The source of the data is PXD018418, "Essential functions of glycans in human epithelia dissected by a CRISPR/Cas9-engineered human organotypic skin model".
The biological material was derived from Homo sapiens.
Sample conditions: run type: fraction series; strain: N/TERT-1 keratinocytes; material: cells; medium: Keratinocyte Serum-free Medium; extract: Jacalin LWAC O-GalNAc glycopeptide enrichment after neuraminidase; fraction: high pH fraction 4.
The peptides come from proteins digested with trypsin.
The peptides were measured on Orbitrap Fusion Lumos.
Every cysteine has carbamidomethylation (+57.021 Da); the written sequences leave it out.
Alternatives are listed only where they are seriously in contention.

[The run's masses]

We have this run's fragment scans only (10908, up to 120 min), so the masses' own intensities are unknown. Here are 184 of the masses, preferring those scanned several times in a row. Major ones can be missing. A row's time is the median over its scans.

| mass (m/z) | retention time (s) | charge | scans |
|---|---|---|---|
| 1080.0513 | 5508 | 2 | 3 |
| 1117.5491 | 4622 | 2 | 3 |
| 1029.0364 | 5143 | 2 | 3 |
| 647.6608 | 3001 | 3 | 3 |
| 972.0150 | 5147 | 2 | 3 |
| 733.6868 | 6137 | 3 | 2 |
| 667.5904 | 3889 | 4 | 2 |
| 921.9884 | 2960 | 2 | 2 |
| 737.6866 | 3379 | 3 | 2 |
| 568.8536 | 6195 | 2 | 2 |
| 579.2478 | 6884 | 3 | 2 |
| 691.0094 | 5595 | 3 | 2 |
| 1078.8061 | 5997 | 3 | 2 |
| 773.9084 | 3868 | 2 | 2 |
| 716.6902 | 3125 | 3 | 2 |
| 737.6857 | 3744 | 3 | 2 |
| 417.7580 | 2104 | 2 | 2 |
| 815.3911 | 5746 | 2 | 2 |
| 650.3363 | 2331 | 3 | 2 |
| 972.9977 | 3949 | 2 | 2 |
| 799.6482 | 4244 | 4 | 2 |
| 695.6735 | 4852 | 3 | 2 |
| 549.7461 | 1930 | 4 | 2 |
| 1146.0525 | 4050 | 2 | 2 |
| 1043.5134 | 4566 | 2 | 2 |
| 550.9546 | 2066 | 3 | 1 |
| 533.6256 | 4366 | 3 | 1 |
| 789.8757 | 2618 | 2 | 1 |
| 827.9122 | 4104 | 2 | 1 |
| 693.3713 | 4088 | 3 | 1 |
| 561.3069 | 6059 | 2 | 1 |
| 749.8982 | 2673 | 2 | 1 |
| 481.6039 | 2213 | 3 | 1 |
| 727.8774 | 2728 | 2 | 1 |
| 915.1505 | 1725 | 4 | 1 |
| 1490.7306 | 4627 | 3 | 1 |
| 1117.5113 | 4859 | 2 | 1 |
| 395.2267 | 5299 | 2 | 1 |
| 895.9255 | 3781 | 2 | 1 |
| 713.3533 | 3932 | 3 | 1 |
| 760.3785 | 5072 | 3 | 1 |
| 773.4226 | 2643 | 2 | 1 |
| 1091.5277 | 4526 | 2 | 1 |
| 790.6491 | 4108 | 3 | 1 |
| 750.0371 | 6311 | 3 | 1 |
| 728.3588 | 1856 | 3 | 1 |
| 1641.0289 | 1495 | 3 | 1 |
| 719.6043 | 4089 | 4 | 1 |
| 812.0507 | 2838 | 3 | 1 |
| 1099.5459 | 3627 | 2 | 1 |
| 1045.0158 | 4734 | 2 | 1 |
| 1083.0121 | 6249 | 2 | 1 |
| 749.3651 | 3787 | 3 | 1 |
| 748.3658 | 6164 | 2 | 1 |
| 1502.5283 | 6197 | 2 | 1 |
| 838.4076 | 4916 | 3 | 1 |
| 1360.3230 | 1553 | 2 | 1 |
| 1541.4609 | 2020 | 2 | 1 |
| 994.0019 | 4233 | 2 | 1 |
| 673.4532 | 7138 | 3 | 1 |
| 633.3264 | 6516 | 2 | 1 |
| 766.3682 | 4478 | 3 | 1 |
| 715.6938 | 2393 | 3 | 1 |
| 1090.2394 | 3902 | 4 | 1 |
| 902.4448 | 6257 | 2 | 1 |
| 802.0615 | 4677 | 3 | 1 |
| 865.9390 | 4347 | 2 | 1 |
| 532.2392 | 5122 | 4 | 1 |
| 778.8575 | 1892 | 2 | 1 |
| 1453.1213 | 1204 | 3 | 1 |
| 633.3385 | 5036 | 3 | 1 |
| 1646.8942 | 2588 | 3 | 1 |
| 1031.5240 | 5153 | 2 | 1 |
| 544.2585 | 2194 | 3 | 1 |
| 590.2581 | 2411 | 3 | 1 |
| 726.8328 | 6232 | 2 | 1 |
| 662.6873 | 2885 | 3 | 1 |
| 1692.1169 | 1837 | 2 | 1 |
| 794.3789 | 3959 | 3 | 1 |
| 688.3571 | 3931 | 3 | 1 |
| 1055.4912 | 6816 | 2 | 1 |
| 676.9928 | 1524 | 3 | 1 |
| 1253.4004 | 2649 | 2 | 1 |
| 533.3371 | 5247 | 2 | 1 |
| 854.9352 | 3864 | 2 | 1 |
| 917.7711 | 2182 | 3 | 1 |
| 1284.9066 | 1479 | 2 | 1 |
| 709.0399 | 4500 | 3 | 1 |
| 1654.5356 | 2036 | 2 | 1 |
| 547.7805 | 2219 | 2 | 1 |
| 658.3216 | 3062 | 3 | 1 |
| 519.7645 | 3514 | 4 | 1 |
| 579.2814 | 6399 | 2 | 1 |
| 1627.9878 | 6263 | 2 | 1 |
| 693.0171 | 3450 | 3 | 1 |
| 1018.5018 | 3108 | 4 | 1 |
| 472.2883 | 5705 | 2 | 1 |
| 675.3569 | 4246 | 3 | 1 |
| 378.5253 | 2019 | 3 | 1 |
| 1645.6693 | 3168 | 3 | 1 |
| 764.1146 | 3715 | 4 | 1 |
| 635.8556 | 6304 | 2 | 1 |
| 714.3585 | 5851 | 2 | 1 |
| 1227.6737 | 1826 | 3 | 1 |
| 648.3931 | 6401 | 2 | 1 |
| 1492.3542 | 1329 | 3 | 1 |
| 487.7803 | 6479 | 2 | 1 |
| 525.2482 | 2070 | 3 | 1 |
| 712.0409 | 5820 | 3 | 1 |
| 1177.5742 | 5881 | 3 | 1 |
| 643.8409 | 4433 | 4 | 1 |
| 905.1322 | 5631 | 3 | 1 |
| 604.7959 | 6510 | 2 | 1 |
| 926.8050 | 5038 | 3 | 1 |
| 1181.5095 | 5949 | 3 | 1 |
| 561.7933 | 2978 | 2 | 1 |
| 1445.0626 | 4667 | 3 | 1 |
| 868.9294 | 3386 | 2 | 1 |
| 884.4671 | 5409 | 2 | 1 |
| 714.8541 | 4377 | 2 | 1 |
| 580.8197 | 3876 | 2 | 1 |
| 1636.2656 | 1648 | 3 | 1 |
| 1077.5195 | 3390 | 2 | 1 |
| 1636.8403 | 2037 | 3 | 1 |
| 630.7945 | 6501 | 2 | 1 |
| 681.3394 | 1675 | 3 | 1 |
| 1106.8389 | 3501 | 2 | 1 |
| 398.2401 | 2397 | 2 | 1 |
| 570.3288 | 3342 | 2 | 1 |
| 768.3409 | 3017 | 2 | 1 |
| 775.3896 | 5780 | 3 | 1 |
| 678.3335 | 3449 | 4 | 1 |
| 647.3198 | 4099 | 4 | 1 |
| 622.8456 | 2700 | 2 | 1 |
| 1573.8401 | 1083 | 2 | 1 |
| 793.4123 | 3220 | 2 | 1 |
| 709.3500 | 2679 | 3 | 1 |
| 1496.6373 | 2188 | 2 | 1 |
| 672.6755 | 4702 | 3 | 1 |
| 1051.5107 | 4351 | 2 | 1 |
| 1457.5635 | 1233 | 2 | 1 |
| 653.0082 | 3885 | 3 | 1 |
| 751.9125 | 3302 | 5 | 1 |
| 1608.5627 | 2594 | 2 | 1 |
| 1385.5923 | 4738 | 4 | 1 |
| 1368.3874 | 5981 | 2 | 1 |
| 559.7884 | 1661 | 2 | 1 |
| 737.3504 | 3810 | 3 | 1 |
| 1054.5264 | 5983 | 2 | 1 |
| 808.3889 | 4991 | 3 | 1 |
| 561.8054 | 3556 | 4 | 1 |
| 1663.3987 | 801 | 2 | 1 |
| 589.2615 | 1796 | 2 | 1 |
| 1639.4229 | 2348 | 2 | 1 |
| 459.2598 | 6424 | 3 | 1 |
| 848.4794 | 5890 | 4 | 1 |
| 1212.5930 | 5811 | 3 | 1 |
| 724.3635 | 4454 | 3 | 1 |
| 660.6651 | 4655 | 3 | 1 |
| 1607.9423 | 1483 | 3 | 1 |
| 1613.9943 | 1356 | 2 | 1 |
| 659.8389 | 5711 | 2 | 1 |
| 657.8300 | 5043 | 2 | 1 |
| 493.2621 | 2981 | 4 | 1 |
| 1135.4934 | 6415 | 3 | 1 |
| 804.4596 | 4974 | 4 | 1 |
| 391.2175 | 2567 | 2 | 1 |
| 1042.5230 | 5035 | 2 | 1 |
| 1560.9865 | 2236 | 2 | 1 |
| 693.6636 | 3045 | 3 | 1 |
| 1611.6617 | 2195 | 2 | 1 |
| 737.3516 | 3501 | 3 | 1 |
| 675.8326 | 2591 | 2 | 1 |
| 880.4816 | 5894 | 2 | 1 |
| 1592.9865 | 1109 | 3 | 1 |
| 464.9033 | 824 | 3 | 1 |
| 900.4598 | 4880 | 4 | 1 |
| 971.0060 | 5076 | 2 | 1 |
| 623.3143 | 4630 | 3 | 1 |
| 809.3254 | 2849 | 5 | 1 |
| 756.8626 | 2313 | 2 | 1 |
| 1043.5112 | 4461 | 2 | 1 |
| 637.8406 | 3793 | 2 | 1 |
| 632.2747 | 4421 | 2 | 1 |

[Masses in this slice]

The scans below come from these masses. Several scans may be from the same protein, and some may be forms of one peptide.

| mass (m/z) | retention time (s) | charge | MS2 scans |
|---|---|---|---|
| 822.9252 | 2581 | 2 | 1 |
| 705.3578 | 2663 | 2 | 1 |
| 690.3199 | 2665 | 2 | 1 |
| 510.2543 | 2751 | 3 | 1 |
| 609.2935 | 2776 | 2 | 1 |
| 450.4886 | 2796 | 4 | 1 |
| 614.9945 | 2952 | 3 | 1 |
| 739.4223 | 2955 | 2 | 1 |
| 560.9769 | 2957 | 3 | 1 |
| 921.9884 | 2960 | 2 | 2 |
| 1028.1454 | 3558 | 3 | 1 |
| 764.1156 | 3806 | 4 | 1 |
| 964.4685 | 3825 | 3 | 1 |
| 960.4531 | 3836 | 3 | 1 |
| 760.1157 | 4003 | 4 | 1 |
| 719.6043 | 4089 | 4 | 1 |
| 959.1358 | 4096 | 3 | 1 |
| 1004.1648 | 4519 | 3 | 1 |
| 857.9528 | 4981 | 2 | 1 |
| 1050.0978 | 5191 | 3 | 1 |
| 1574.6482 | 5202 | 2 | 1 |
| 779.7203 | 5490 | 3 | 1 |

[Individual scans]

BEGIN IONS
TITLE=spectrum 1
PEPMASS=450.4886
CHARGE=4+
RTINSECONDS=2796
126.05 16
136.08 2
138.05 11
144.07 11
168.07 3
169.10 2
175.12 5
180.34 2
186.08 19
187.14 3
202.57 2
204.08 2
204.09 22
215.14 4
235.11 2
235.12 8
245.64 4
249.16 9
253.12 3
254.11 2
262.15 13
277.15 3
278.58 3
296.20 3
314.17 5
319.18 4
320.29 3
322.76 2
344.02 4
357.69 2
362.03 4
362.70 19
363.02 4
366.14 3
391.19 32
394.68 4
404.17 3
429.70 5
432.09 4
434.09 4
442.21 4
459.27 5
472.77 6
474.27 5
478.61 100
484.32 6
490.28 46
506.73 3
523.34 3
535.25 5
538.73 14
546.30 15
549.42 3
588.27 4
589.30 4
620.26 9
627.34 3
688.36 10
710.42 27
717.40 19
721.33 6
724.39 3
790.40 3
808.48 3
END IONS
Call: LRLT(+365.13)PEPHPAFR (high)
Fragment annotation:
ion	m/z
oxonium HexNAc fragment	138.05
oxonium HexNAc fragment	144.07
oxonium HexNAc-2H2O	168.07
PA internal	169.10
y1	175.12
oxonium HexNAc-H2O	186.08
LT-CO internal	187.14
oxonium HexNAc	204.09
LT internal	215.14
PH internal	235.12
y4++	245.64
y5++	314.17
y6++	362.70
oxonium HexHexNAc	366.14
b8++	472.77
Y0+++	478.61
b4	484.32
y4	490.28
Y1+++	546.30
y5	627.34
b6	710.42
Y0++	717.40
y6	724.39

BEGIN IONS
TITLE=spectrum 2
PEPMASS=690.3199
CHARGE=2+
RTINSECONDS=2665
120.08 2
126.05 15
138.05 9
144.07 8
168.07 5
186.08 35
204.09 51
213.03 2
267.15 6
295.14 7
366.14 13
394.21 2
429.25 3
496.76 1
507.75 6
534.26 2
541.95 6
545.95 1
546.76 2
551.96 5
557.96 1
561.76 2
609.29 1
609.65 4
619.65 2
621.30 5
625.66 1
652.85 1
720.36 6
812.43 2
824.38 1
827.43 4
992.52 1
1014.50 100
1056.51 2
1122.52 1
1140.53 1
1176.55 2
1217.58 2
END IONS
Call: unidentified

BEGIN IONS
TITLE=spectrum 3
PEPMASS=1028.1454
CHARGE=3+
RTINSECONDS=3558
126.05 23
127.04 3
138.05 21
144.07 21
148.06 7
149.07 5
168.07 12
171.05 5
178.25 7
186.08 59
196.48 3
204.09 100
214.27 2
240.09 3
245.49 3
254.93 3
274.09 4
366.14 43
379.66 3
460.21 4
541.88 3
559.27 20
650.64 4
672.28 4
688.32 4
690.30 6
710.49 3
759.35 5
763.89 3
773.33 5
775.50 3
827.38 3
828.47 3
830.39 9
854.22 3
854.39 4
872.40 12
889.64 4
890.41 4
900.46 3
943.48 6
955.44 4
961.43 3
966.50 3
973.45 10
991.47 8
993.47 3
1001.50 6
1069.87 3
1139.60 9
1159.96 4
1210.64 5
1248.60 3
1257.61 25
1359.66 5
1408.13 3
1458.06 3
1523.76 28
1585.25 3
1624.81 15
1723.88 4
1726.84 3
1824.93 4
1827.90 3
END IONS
Call: TETGATETVTPSEAPVLAAEPEADK with O-linked sugar of composition HexNAc2Hex1 (+568.212 Da); the site is not settled (high)
Fragment annotation:
ion	m/z
oxonium HexNAc fragment	138.05
oxonium HexNAc fragment	144.07
oxonium HexNAc-2H2O	168.07
oxonium HexNAc-H2O	186.08
oxonium HexNAc	204.09
oxonium HexHexNAc	366.14
b5	460.21
y5	559.27
b7-H2O	672.28
y6	688.32
b7	690.30
y7	759.35
b8-H2O	773.33
y8	830.39
b9-H2O	872.40
b9	890.41
y9	943.48
b10-H2O	973.45
b10	991.47
y11	1139.60
y12	1210.64
Y0++	1257.61
y15	1523.76
y16	1624.81
y17	1723.88
y18	1824.93

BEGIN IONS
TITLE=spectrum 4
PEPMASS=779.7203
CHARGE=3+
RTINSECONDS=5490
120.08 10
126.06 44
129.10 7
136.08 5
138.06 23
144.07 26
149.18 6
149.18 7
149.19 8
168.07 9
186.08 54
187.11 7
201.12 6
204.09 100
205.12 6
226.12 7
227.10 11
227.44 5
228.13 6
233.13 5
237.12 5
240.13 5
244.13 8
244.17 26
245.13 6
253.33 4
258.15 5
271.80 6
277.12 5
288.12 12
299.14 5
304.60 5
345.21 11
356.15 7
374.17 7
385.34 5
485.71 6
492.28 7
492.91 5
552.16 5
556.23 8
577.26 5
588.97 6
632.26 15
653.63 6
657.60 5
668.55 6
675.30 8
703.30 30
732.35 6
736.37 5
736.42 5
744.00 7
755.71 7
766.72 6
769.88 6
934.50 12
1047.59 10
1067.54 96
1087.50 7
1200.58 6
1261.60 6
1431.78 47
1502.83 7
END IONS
Call: FPEEEAPSTVLSQNLFTPK plus O-linked sugar of composition HexNAc1 (+203.079 Da), site not determined (high)
Fragment annotation:
ion	m/z
imm F	120.08
y1-H2O	129.10
oxonium HexNAc fragment	138.06
oxonium HexNAc fragment	144.07
oxonium HexNAc-2H2O	168.07
oxonium HexNAc-H2O	186.08
TV internal	201.12
oxonium HexNAc	204.09
PE internal	227.10
NL internal	228.13
y2	244.17
b2	245.13
y3	345.21
PEE internal	356.15
b3	374.17
y4	492.28
PEEEA internal	556.23
b5	632.26
a6	675.30
b6	703.30
y8	934.50
y9	1047.59
Y0++	1067.54
b10	1087.50
b11	1200.58
y13	1431.78
y14	1502.83

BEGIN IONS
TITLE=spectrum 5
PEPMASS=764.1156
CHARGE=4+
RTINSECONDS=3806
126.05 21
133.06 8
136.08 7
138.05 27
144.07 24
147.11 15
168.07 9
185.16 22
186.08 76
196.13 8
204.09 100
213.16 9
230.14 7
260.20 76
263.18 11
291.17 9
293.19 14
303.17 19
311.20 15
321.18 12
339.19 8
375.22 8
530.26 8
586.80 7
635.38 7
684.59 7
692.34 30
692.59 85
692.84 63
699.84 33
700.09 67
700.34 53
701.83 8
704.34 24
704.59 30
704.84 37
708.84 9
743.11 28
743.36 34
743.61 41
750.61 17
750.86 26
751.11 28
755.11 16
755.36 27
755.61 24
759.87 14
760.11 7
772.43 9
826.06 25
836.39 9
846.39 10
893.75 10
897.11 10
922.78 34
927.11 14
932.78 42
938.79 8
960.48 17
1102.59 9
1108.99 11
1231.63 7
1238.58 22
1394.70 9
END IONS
Call: not identified

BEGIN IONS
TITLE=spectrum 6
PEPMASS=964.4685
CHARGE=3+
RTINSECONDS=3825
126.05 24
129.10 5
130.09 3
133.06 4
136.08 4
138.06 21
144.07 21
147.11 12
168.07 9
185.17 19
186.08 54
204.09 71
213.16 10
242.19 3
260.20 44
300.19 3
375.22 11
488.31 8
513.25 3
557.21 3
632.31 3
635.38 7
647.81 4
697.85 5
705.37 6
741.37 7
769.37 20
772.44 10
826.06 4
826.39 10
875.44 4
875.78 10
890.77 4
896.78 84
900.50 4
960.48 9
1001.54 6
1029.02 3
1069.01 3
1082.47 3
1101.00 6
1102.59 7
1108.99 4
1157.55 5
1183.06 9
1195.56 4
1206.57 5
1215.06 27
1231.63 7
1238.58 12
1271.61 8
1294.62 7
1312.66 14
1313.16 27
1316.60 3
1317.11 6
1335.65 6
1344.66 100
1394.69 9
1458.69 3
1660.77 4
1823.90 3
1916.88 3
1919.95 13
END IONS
Call: LVSGM(+15.99)QHPGSAGGVYETTQHFIDIK + O-linked sugar of composition HexNAc1 (+203.079 Da) (site open) (high)
Fragment annotation:
ion	m/z
y1-H2O	129.10
y1-NH3	130.09
imm Y	136.08
oxonium HexNAc fragment	138.06
oxonium HexNAc fragment	144.07
y1	147.11
oxonium HexNAc-2H2O	168.07
a2	185.17
oxonium HexNAc-H2O	186.08
oxonium HexNAc	204.09
b2	213.16
y2-H2O	242.19
y2	260.20
b3	300.19
y3	375.22
y4	488.31
HFID internal	513.25
b6	632.31
y5	635.38
b14++	647.81
y11++	697.85
b7-CH4SO	705.37
a7	741.37
b7	769.37
y6	772.44
y23+++	826.06
y23+++ isotope	826.39
Y0+++	896.78
y7	900.50
y18++	960.48
y8	1001.54
y19++	1029.02
b21++	1101.00
y9	1102.59
b22++	1157.55
b13	1195.56
b23++	1215.06
y10	1231.63
y23++	1238.58
b24++	1271.61
b14	1294.62
Y0++	1344.66
y11	1394.69
b19	1916.88
y18	1919.95

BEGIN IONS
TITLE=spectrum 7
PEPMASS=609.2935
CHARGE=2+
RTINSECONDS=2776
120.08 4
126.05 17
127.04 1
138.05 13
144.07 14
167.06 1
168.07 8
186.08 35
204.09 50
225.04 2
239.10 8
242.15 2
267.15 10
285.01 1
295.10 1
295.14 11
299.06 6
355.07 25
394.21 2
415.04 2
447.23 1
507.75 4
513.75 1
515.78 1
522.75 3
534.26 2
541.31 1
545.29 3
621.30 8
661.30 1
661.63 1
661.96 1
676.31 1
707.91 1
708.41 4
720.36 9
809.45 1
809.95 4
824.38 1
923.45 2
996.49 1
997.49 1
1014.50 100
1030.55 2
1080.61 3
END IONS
Call: FFVSSSQGR with O-linked sugar of composition HexNAc1 (+203.079 Da) (unlocalised) (high)
Fragment annotation:
ion	m/z
imm F	120.08
oxonium HexNAc fragment	138.05
oxonium HexNAc fragment	144.07
oxonium HexNAc-2H2O	168.07
oxonium HexNAc-H2O	186.08
oxonium HexNAc	204.09
a2	267.15
b2	295.14
b3	394.21
y4	447.23
Y0++	507.75
y5	534.26
y6	621.30
y7	720.36
Y0	1014.50

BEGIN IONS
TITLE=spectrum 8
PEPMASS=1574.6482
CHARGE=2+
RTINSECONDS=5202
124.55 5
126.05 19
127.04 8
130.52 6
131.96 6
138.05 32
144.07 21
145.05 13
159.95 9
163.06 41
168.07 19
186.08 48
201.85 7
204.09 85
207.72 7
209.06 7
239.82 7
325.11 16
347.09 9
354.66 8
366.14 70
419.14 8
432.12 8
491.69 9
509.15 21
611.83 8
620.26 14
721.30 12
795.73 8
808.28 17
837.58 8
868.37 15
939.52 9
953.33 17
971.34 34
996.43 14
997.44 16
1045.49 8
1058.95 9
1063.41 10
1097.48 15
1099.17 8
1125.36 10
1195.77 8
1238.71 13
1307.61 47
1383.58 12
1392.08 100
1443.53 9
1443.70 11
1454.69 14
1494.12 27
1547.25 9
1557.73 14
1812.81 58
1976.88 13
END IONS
Call: SDESASCAYPTCFPLTQFTCNNGR and O-linked sugar of composition HexNAc1Hex1 (+365.132 Da), position not fixed by the fragments (high)
Fragment annotation:
ion	m/z
oxonium HexNAc fragment	138.05
oxonium HexNAc fragment	144.07
oxonium HexNAc-2H2O	168.07
oxonium HexNAc-H2O	186.08
oxonium HexNAc	204.09
oxonium HexHexNAc	366.14
b4	419.14
y5	620.26
y6	721.30
b8	808.28
y7	868.37
b9-H2O	953.33
b9	971.34
y8	996.43
y8 isotope	997.44
y9	1097.48
y11	1307.61
Y0++	1392.08
y12	1454.69
y15	1812.81

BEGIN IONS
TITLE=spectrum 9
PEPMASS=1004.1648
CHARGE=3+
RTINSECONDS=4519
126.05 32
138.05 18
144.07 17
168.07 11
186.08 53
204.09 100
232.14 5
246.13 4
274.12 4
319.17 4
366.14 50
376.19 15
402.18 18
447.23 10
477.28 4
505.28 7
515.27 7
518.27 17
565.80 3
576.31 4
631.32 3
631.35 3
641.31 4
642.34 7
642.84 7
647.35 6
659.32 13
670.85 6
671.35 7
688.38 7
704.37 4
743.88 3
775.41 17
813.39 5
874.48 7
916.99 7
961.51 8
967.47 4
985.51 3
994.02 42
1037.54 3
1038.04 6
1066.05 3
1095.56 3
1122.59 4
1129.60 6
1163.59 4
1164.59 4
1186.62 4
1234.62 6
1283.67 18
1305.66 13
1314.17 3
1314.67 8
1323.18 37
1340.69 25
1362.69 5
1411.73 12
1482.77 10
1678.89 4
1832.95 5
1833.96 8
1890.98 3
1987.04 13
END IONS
Call: CLQLGSPGPGPVAAGPGPASVSGLAAGSGR and O-linked sugar of composition HexNAc1Hex1 (+365.132 Da), position not fixed by the fragments (high)
Fragment annotation:
ion	m/z
oxonium HexNAc fragment	138.05
oxonium HexNAc fragment	144.07
oxonium HexNAc-2H2O	168.07
oxonium HexNAc-H2O	186.08
oxonium HexNAc	204.09
y2	232.14
a2	246.13
b2	274.12
y3	319.17
oxonium HexHexNAc	366.14
y4	376.19
b3	402.18
y5	447.23
PGPGPV internal	505.28
b4	515.27
y6	518.27
a6	631.32
y7	631.35
b6-H2O	641.31
y15++	642.34
y15++ isotope	642.84
b6	659.32
y16++	670.85
y8-NH3	671.35
y8	688.38
y9	775.41
b8	813.39
y10	874.48
y22++	916.99
y11	961.51
b10	967.47
y24-NH3++	985.51
y24++	994.02
y25++	1037.54
y25++ isotope	1038.04
y26++	1066.05
y27++	1122.59
y13	1129.60
b12	1163.59
b12 isotope	1164.59
y14	1186.62
b13	1234.62
y15	1283.67
b14	1305.66
Y0++	1323.18
y16	1340.69
b15	1362.69
y17	1411.73
y18	1482.77
y20	1678.89
y22	1832.95
y22 isotope	1833.96
y24	1987.04

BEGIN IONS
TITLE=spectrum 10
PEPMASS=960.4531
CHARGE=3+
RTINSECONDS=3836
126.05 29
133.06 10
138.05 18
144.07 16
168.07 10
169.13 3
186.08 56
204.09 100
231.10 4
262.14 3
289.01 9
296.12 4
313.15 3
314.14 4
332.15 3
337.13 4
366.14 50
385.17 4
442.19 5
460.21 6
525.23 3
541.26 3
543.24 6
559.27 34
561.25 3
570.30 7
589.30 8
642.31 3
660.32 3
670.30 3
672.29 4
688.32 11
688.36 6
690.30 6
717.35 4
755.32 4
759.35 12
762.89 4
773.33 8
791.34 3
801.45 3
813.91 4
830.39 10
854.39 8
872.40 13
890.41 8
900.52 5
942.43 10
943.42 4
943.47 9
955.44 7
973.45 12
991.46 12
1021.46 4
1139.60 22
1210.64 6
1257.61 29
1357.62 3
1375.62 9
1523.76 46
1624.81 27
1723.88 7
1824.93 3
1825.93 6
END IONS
Call: TETGATETVTPSEAPVLAAEPEADK with O-linked sugar of composition HexNAc1Hex1 (+365.132 Da) (unlocalised) (high)
Fragment annotation:
ion	m/z
oxonium HexNAc fragment	138.05
oxonium HexNAc fragment	144.07
oxonium HexNAc-2H2O	168.07
oxonium HexNAc-H2O	186.08
oxonium HexNAc	204.09
b2	231.10
y2	262.14
b3-H2O	314.14
b3	332.15
oxonium HexHexNAc	366.14
PSEA internal	385.17
b5-H2O	442.19
b5	460.21
y5-H2O	541.26
b6-H2O	543.24
y5	559.27
b6	561.25
y11++	570.30
y6-H2O	670.30
b7-H2O	672.29
y6	688.32
b7	690.30
y7	759.35
b8-H2O	773.33
b8	791.34
y8	830.39
b9-H2O	872.40
b9	890.41
y9	943.47
b10-H2O	973.45
b10	991.46
y11	1139.60
y12	1210.64
Y0++	1257.61
b14-H2O	1357.62
b14	1375.62
y15	1523.76
y16	1624.81
y17	1723.88
y18	1824.93
y18 isotope	1825.93

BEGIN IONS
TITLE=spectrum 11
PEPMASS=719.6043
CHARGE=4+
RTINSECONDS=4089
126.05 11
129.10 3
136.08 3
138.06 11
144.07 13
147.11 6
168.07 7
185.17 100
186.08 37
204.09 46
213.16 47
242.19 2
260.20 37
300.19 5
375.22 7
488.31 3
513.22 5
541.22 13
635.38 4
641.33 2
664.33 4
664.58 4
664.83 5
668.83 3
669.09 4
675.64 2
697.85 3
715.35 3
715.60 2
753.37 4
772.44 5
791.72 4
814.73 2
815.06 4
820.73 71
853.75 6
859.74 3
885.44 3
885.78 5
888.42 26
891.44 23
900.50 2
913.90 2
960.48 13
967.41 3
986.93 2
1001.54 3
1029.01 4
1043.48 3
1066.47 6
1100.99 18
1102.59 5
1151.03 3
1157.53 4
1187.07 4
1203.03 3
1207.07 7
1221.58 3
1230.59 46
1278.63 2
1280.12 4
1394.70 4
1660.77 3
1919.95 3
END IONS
Call: LVSGMQHPGSAGGVYETTQHFIDIK, carrying O-linked sugar of composition HexNAc1 (+203.079 Da) at an undetermined site (high)
Fragment annotation:
ion	m/z
y1-H2O	129.10
imm Y	136.08
oxonium HexNAc fragment	138.06
oxonium HexNAc fragment	144.07
y1	147.11
oxonium HexNAc-2H2O	168.07
a2	185.17
oxonium HexNAc-H2O	186.08
oxonium HexNAc	204.09
b2	213.16
y2-H2O	242.19
y2	260.20
b3	300.19
y3	375.22
y4	488.31
y5	635.38
Y0++++	668.83
Y0++++ isotope	669.09
y11++	697.85
b7	753.37
y6	772.44
y22+++	791.72
y23+++	820.73
y24+++	853.75
Y0+++	891.44
y7	900.50
y18++	960.48
y8	1001.54
y19++	1029.01
y9	1102.59
y22++	1187.07
b23++	1207.07
y23-H2O++	1221.58
y23++	1230.59
b14	1278.63
y24++	1280.12
y11	1394.70
y18	1919.95

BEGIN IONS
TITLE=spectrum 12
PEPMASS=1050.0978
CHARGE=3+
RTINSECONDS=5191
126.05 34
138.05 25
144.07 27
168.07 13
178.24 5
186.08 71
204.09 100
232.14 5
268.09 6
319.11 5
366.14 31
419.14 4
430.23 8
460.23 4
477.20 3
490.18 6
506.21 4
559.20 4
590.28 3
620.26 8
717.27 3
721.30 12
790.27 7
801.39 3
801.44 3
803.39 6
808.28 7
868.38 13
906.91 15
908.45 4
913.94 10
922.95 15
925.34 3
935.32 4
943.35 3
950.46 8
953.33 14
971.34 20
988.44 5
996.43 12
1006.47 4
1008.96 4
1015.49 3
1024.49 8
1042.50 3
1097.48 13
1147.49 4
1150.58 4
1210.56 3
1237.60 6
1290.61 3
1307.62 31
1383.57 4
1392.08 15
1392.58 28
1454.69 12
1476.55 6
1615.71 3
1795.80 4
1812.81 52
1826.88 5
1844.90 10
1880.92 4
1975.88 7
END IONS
Call: SDESASCAYPTCFPLTQFTCNNGR with O-linked sugar of composition HexNAc1Hex1 (+365.132 Da); the site is not settled (high)
Fragment annotation:
ion	m/z
oxonium HexNAc fragment	138.05
oxonium HexNAc fragment	144.07
oxonium HexNAc-2H2O	168.07
oxonium HexNAc-H2O	186.08
oxonium HexNAc	204.09
y2	232.14
ASC internal	319.11
oxonium HexHexNAc	366.14
b4	419.14
y4	460.23
b5	490.18
PTCF internal	506.21
b6-H2O	559.20
y5	620.26
y6	721.30
b8-H2O	790.27
b8	808.28
y7	868.38
y15++	906.91
a9	943.35
b9-H2O	953.33
b9	971.34
y16++	988.44
y8	996.43
y9	1097.48
y19++	1147.49
y10	1210.56
y11	1307.62
Y0++	1392.08
Y0++ isotope	1392.58
y12	1454.69
b13	1476.55
y15-NH3	1795.80
y15	1812.81
y16	1975.88

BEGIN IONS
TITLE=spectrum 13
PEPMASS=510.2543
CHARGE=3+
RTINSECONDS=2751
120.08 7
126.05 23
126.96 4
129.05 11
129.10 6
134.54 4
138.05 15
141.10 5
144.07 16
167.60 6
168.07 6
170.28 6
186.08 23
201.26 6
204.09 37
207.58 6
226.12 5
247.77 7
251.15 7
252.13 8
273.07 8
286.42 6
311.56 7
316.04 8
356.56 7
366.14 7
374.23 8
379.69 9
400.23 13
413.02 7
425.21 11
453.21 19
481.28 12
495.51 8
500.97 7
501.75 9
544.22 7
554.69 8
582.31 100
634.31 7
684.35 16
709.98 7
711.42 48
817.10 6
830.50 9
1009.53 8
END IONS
Call: unidentified

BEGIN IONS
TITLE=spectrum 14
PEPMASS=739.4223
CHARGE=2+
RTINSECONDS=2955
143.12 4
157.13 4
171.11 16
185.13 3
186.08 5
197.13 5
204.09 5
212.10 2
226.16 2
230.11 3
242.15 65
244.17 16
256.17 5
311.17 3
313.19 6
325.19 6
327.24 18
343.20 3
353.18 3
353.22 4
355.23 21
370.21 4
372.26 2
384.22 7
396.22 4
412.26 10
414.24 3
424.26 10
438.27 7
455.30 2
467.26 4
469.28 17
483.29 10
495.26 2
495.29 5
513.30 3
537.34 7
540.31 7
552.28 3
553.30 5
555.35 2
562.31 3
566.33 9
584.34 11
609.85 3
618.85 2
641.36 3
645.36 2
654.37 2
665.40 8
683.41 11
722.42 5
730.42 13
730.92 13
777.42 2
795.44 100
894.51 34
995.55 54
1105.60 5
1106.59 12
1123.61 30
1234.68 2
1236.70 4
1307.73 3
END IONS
Call: VAALQTVGPTAGPAPK (very high)
Fragment annotation:
ion	m/z
a2	143.12
AL-CO internal	157.13
b2	171.11
AL internal	185.13
QT-H2O internal	212.10
y2-H2O	226.16
QT internal	230.11
b3	242.15
y2	244.17
AAL internal	256.17
ALQ internal	313.19
LQT-H2O internal	325.19
a4	327.24
LQT internal	343.20
b4	355.23
AALQ internal	384.22
y4	412.26
ALQT internal	414.24
a5	455.30
y5	469.28
b5	483.29
PTAGPA internal	495.26
y6	540.31
y12-H2O++	553.30
y12++	562.31
b6-H2O	566.33
b6	584.34
y13-H2O++	609.85
y13++	618.85
y7	641.36
y14-H2O++	645.36
y14++	654.37
b7-H2O	665.40
b7	683.41
b8-H2O	722.42
prec-H2O++	730.42
prec-H2O++ isotope	730.92
y9-H2O	777.42
y9	795.44
y10	894.51
y11	995.55
y12-H2O	1105.60
y12-NH3	1106.59
y12	1123.61
b14	1234.68
y13	1236.70
y14	1307.73

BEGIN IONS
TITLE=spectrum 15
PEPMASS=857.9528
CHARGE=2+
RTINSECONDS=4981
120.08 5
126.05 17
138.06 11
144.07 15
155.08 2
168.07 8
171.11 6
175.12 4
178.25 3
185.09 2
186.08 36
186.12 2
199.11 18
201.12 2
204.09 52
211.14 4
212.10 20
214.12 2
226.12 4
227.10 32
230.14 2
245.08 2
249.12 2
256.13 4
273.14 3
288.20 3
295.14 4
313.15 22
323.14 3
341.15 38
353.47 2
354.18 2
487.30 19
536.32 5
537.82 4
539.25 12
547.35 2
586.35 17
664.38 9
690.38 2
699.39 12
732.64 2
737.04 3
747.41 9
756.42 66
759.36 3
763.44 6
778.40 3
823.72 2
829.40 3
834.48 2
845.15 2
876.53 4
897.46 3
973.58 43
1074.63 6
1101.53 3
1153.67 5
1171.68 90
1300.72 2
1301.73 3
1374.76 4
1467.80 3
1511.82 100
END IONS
Call: GGPEPTPLVQTFLR and O-linked sugar of composition HexNAc1 (+203.079 Da), position not fixed by the fragments (high)
Fragment annotation:
ion	m/z
imm F	120.08
oxonium HexNAc fragment	138.06
oxonium HexNAc fragment	144.07
GP internal	155.08
oxonium HexNAc-2H2O	168.07
PT-CO internal	171.11
y1	175.12
oxonium HexNAc-H2O	186.08
PT internal	199.11
oxonium HexNAc	204.09
PL internal	211.14
b3	212.10
PE internal	227.10
TF internal	249.12
y2	288.20
a4	313.15
b4-H2O	323.14
b4	341.15
y8++	487.30
y4	536.32
y9++	537.82
b6	539.25
y10++	586.35
y5	664.38
y12-H2O++	690.38
y12++	699.39
Y0++	756.42
y6	763.44
y7	876.53
y8	973.58
y9	1074.63
y10-H2O	1153.67
y10	1171.68
y11	1300.72
y11 isotope	1301.73
Y0	1511.82

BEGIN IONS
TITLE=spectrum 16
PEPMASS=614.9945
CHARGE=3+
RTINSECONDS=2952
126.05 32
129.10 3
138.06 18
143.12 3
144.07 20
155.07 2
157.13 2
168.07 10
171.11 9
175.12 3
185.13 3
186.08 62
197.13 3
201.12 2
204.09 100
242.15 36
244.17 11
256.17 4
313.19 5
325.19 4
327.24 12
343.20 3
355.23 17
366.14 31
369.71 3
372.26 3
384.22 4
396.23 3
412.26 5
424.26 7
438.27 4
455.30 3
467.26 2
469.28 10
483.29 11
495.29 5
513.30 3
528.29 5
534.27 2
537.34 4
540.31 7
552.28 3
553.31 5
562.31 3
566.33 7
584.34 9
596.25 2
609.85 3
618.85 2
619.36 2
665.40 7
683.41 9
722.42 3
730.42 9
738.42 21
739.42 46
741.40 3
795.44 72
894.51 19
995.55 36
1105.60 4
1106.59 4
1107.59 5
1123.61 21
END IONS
Call: VAALQTVGPTAGPAPK and O-linked sugar of composition HexNAc1Hex1 (+365.132 Da), position not fixed by the fragments (high)
Fragment annotation:
ion	m/z
y1-H2O	129.10
oxonium HexNAc fragment	138.06
a2	143.12
oxonium HexNAc fragment	144.07
AL-CO internal	157.13
oxonium HexNAc-2H2O	168.07
b2	171.11
AL internal	185.13
oxonium HexNAc-H2O	186.08
TV internal	201.12
oxonium HexNAc	204.09
b3	242.15
y2	244.17
AAL internal	256.17
ALQ internal	313.19
LQT-H2O internal	325.19
a4	327.24
LQT internal	343.20
b4	355.23
oxonium HexHexNAc	366.14
y8++	369.71
AALQ internal	384.22
y4	412.26
a5	455.30
y5	469.28
b5	483.29
y6	540.31
y12-H2O++	553.31
y12++	562.31
b6-H2O	566.33
b6	584.34
y13-H2O++	609.85
y13++	618.85
y13++ isotope	619.36
b7-H2O	665.40
b7	683.41
b8-H2O	722.42
y8	738.42
Y0++	739.42
y9	795.44
y10	894.51
y11	995.55
y12-H2O	1105.60
y12-NH3	1106.59
y12-NH3 isotope	1107.59
y12	1123.61

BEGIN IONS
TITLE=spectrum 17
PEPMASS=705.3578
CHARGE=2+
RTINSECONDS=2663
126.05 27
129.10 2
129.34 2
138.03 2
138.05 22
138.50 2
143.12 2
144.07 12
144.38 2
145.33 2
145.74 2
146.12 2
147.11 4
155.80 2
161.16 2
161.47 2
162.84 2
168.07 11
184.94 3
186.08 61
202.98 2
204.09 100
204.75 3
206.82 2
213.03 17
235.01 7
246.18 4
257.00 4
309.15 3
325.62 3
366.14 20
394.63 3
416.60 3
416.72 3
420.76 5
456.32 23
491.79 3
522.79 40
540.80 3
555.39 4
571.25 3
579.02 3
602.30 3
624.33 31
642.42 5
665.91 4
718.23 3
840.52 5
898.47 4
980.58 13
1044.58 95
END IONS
Call: M(+15.99)GPTSVPLVK, carrying O-linked sugar of composition HexNAc1Hex1 (+365.132 Da) at an undetermined site (high)
Fragment annotation:
ion	m/z
y1-H2O	129.10
oxonium HexNAc fragment	138.05
oxonium HexNAc fragment	144.07
y1	147.11
oxonium HexNAc-2H2O	168.07
oxonium HexNAc-H2O	186.08
oxonium HexNAc	204.09
y2	246.18
oxonium HexHexNAc	366.14
y8++	420.76
y4	456.32
Y0++	522.79
y5	555.39
b6-H2O	571.25
Y1++	624.33
y6	642.42
y8	840.52
b9	898.47
Y0	1044.58

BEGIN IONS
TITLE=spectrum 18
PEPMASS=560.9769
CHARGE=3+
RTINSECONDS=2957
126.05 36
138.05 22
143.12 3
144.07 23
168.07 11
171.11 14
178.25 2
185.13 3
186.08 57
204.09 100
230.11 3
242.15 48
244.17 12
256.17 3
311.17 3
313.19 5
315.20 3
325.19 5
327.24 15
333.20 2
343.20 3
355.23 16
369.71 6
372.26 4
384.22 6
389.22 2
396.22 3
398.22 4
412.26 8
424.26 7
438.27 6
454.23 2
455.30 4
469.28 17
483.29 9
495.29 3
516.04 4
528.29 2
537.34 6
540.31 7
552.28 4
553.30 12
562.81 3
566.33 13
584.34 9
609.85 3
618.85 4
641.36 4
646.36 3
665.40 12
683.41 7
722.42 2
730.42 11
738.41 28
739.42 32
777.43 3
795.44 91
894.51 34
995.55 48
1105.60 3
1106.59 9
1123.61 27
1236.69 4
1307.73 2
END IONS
Call: VAALQTVGPTAGPAPK with O-linked sugar of composition HexNAc1 (+203.079 Da); the site is not settled (high)
Fragment annotation:
ion	m/z
oxonium HexNAc fragment	138.05
a2	143.12
oxonium HexNAc fragment	144.07
oxonium HexNAc-2H2O	168.07
b2	171.11
AL internal	185.13
oxonium HexNAc-H2O	186.08
oxonium HexNAc	204.09
QT internal	230.11
b3	242.15
y2	244.17
AAL internal	256.17
ALQ internal	313.19
y3	315.20
LQT-H2O internal	325.19
a4	327.24
LQT internal	343.20
b4	355.23
y8++	369.71
AALQ internal	384.22
y9-H2O++	389.22
y9++	398.22
y4	412.26
a5	455.30
y5	469.28
b5	483.29
y6	540.31
y12-H2O++	553.30
b6-H2O	566.33
b6	584.34
y13-H2O++	609.85
y13++	618.85
y7	641.36
b7-H2O	665.40
b7	683.41
b8-H2O	722.42
y8	738.41
Y0++	739.42
y9-H2O	777.43
y9	795.44
y10	894.51
y11	995.55
y12-H2O	1105.60
y12-NH3	1106.59
y12	1123.61
y13	1236.69
y14	1307.73

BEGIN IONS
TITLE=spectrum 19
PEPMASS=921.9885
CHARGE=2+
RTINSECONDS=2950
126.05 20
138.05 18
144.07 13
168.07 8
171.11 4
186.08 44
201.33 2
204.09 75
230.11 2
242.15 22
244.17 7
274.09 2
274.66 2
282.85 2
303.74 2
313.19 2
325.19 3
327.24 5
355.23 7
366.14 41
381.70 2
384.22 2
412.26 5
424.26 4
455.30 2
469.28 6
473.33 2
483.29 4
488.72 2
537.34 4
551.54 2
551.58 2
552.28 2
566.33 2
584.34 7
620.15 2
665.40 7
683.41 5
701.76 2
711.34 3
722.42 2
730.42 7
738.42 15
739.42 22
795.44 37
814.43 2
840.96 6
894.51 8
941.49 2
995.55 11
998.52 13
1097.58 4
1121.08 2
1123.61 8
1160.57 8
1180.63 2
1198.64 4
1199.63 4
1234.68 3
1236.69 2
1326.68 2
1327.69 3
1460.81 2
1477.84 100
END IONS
Call: VAALQTVGPTAGPAPK with O-linked sugar of composition HexNAc1Hex1 (+365.132 Da) (unlocalised) (high)
Fragment annotation:
ion	m/z
oxonium HexNAc fragment	138.05
oxonium HexNAc fragment	144.07
oxonium HexNAc-2H2O	168.07
b2	171.11
oxonium HexNAc-H2O	186.08
oxonium HexNAc	204.09
QT internal	230.11
b3	242.15
y2	244.17
ALQ internal	313.19
a4	327.24
b4	355.23
oxonium HexHexNAc	366.14
AALQ internal	384.22
y4	412.26
a5	455.30
y5	469.28
b5	483.29
b6-H2O	566.33
b6	584.34
b7-H2O	665.40
b7	683.41
b8-H2O	722.42
y8	738.42
Y0++	739.42
y9	795.44
Y1++	840.96
y10	894.51
y11	995.55
y12	1123.61
b14	1234.68
y13	1236.69
Y0	1477.84

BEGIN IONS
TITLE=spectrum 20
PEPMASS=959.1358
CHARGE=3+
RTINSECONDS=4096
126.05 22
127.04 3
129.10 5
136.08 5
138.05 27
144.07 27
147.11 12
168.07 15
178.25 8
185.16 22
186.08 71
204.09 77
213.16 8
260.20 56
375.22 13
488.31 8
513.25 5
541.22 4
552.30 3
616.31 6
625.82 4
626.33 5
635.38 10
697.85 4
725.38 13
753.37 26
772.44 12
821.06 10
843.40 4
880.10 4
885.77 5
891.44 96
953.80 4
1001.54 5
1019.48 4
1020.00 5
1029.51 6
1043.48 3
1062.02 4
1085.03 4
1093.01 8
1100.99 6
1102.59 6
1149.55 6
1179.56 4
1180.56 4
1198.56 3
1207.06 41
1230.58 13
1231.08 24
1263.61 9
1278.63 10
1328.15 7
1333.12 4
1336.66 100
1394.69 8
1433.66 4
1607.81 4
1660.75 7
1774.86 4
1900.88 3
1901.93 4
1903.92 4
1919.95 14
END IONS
Call: LVSGMQHPGSAGGVYETTQHFIDIK with O-linked sugar of composition HexNAc1 (+203.079 Da); the site is not settled (high)
Fragment annotation:
ion	m/z
y1-H2O	129.10
imm Y	136.08
oxonium HexNAc fragment	138.05
oxonium HexNAc fragment	144.07
y1	147.11
oxonium HexNAc-2H2O	168.07
a2	185.16
oxonium HexNAc-H2O	186.08
oxonium HexNAc	204.09
b2	213.16
y2	260.20
y3	375.22
y4	488.31
HFID internal	513.25
b6	616.31
y5	635.38
y11++	697.85
a7	725.38
b7	753.37
y6	772.44
Y0+++	891.44
y8	1001.54
b20++	1019.48
y19-H2O++	1020.00
b21++	1093.01
y9	1102.59
b22++	1149.55
b13	1179.56
b13 isotope	1180.56
b23-NH3++	1198.56
b23++	1207.06
y23++	1230.58
y23++ isotope	1231.08
b24++	1263.61
b14	1278.63
Y0++	1336.66
y11	1394.69
y14	1607.81
b19	1900.88
y18-H2O	1901.93
y18	1919.95

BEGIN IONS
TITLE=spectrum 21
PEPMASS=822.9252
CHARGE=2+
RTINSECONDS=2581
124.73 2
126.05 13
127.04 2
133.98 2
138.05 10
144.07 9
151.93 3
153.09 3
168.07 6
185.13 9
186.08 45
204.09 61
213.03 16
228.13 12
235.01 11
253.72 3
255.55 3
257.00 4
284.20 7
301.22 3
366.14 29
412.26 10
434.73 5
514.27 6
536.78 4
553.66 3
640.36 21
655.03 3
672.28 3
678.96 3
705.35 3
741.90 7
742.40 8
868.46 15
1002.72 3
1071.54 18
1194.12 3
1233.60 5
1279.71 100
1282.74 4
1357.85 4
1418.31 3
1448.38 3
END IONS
Call: no peptide assigned

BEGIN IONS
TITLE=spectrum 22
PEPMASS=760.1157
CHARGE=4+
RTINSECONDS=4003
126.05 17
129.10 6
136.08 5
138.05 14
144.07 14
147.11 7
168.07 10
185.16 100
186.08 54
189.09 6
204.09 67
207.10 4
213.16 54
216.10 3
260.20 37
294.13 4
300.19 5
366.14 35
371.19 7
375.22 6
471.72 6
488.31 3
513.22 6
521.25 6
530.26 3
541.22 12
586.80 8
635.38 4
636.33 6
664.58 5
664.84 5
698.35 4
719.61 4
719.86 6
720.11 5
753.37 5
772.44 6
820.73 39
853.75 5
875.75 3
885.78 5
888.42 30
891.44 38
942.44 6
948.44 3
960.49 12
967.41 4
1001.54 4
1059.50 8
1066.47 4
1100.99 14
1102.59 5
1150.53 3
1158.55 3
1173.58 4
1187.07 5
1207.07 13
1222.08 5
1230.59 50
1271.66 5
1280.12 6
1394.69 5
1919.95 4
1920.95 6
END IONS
Call: LVSGMQHPGSAGGVYETTQHFIDIK plus O-linked sugar of composition HexNAc1Hex1 (+365.132 Da), site not determined (high)
Fragment annotation:
ion	m/z
y1-H2O	129.10
imm Y	136.08
oxonium HexNAc fragment	138.05
oxonium HexNAc fragment	144.07
y1	147.11
oxonium HexNAc-2H2O	168.07
a2	185.16
oxonium HexNAc-H2O	186.08
oxonium HexNAc	204.09
b2	213.16
GSA internal	216.10
y2	260.20
b3	300.19
oxonium HexHexNAc	366.14
y3	375.22
y4	488.31
y5	635.38
Y1++++	719.61
Y1++++ isotope	719.86
Y1++++ 2nd isotope	720.11
b7	753.37
y6	772.44
y23+++	820.73
y24+++	853.75
Y0+++	891.44
b19-NH3++	942.44
y18++	960.49
y8	1001.54
y9	1102.59
y21++	1158.55
y22++	1187.07
b23++	1207.07
y23-NH3++	1222.08
y23++	1230.59
y24++	1280.12
y11	1394.69
y18	1919.95
y18 isotope	1920.95

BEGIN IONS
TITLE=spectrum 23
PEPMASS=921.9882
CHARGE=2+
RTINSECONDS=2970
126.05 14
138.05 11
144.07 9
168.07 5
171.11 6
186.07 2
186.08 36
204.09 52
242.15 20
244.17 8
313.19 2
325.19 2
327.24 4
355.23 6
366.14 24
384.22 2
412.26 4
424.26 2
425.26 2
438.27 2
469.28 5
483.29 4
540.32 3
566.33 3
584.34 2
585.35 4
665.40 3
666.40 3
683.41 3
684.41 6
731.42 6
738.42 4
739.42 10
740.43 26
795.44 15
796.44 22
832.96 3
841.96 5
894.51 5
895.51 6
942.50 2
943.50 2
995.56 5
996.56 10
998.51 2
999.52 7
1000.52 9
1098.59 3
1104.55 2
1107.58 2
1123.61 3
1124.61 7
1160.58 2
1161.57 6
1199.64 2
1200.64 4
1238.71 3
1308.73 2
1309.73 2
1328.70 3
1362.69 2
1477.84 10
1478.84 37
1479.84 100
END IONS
Call: VAALQTVGPTAGPAPK and O-linked sugar of composition HexNAc1Hex1 (+365.132 Da), position not fixed by the fragments (high)
Fragment annotation:
ion	m/z
oxonium HexNAc fragment	138.05
oxonium HexNAc fragment	144.07
oxonium HexNAc-2H2O	168.07
b2	171.11
oxonium HexNAc-H2O	186.08
oxonium HexNAc	204.09
b3	242.15
y2	244.17
ALQ internal	313.19
a4	327.24
b4	355.23
oxonium HexHexNAc	366.14
AALQ internal	384.22
y4	412.26
y5	469.28
b5	483.29
y6	540.32
b6-H2O	566.33
b6	584.34
b7-H2O	665.40
b7	683.41
y8	738.42
Y0++	739.42
b8	740.43
y9	795.44
y10	894.51
y11	995.56
y12	1123.61
Y0	1477.84

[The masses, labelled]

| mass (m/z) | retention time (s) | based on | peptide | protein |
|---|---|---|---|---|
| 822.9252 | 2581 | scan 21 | not assigned | - |
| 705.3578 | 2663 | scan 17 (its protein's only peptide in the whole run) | M(+15.99)GPTSVPLVK plus O-linked sugar of composition HexNAc1Hex1 (+365.132 Da), site not determined | S1PR1 (rests on one peptide) |
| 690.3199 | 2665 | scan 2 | not assigned | - |
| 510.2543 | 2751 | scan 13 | not assigned | - |
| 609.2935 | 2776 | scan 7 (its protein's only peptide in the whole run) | FFVSSSQGR and O-linked sugar of composition HexNAc1 (+203.079 Da), position not fixed by the fragments | BSG (rests on one peptide) |
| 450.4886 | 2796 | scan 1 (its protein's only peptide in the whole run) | LRLT(+365.13)PEPHPAFR | B3GNT9 (rests on one peptide) |
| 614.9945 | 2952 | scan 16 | VAALQTVGPTAGPAPK and O-linked sugar of composition HexNAc1Hex1 (+365.132 Da), position not fixed by the fragments | KIAA2013 |
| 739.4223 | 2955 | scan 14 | VAALQTVGPTAGPAPK | KIAA2013 |
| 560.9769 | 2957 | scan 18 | VAALQTVGPTAGPAPK with O-linked sugar of composition HexNAc1 (+203.079 Da) (unlocalised) | KIAA2013 |
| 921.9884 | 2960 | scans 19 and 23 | VAALQTVGPTAGPAPK with O-linked sugar of composition HexNAc1Hex1 (+365.132 Da); the site is not settled | KIAA2013 |
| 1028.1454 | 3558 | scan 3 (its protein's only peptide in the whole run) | TETGATETVTPSEAPVLAAEPEADK with O-linked sugar of composition HexNAc2Hex1 (+568.212 Da) (unlocalised) | TXNDC5 (rests on one peptide) |
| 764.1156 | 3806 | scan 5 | not assigned | - |
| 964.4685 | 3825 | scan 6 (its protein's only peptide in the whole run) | LVSGM(+15.99)QHPGSAGGVYETTQHFIDIK, carrying O-linked sugar of composition HexNAc1 (+203.079 Da) at an undetermined site | LMAN1 (rests on one peptide) |
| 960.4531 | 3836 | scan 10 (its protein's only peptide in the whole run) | TETGATETVTPSEAPVLAAEPEADK, carrying O-linked sugar of composition HexNAc1Hex1 (+365.132 Da) at an undetermined site | TXNDC5 (rests on one peptide) |
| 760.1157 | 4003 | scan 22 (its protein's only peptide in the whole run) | LVSGMQHPGSAGGVYETTQHFIDIK + O-linked sugar of composition HexNAc1Hex1 (+365.132 Da) (site open) | LMAN1 (rests on one peptide) |
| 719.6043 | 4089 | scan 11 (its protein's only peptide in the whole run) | LVSGMQHPGSAGGVYETTQHFIDIK with O-linked sugar of composition HexNAc1 (+203.079 Da) (unlocalised) | LMAN1 (rests on one peptide) |
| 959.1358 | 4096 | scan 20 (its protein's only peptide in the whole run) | LVSGMQHPGSAGGVYETTQHFIDIK + O-linked sugar of composition HexNAc1 (+203.079 Da) (site open) | LMAN1 (rests on one peptide) |
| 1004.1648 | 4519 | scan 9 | CLQLGSPGPGPVAAGPGPASVSGLAAGSGR with O-linked sugar of composition HexNAc1Hex1 (+365.132 Da); the site is not settled | KIAA2013 |
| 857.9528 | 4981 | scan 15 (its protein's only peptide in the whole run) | GGPEPTPLVQTFLR with O-linked sugar of composition HexNAc1 (+203.079 Da); the site is not settled | GGCX (rests on one peptide) |
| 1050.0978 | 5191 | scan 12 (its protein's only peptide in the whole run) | SDESASCAYPTCFPLTQFTCNNGR plus O-linked sugar of composition HexNAc1Hex1 (+365.132 Da), site not determined | LRP1 (rests on one peptide) |
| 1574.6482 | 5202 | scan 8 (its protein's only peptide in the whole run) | SDESASCAYPTCFPLTQFTCNNGR, carrying O-linked sugar of composition HexNAc1Hex1 (+365.132 Da) at an undetermined site | LRP1 (rests on one peptide) |
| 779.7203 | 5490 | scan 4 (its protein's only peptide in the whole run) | FPEEEAPSTVLSQNLFTPK with O-linked sugar of composition HexNAc1 (+203.079 Da) (unlocalised) | RPN2 (rests on one peptide) |

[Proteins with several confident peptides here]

- Scans 9, 14, 16, 18, 19 and 23: 2 peptides of Uncharacterized protein KIAA2013 (KIAA2013, Q8IYS2). These scans cover residues 154-183 and 215-230 of its 634 residues.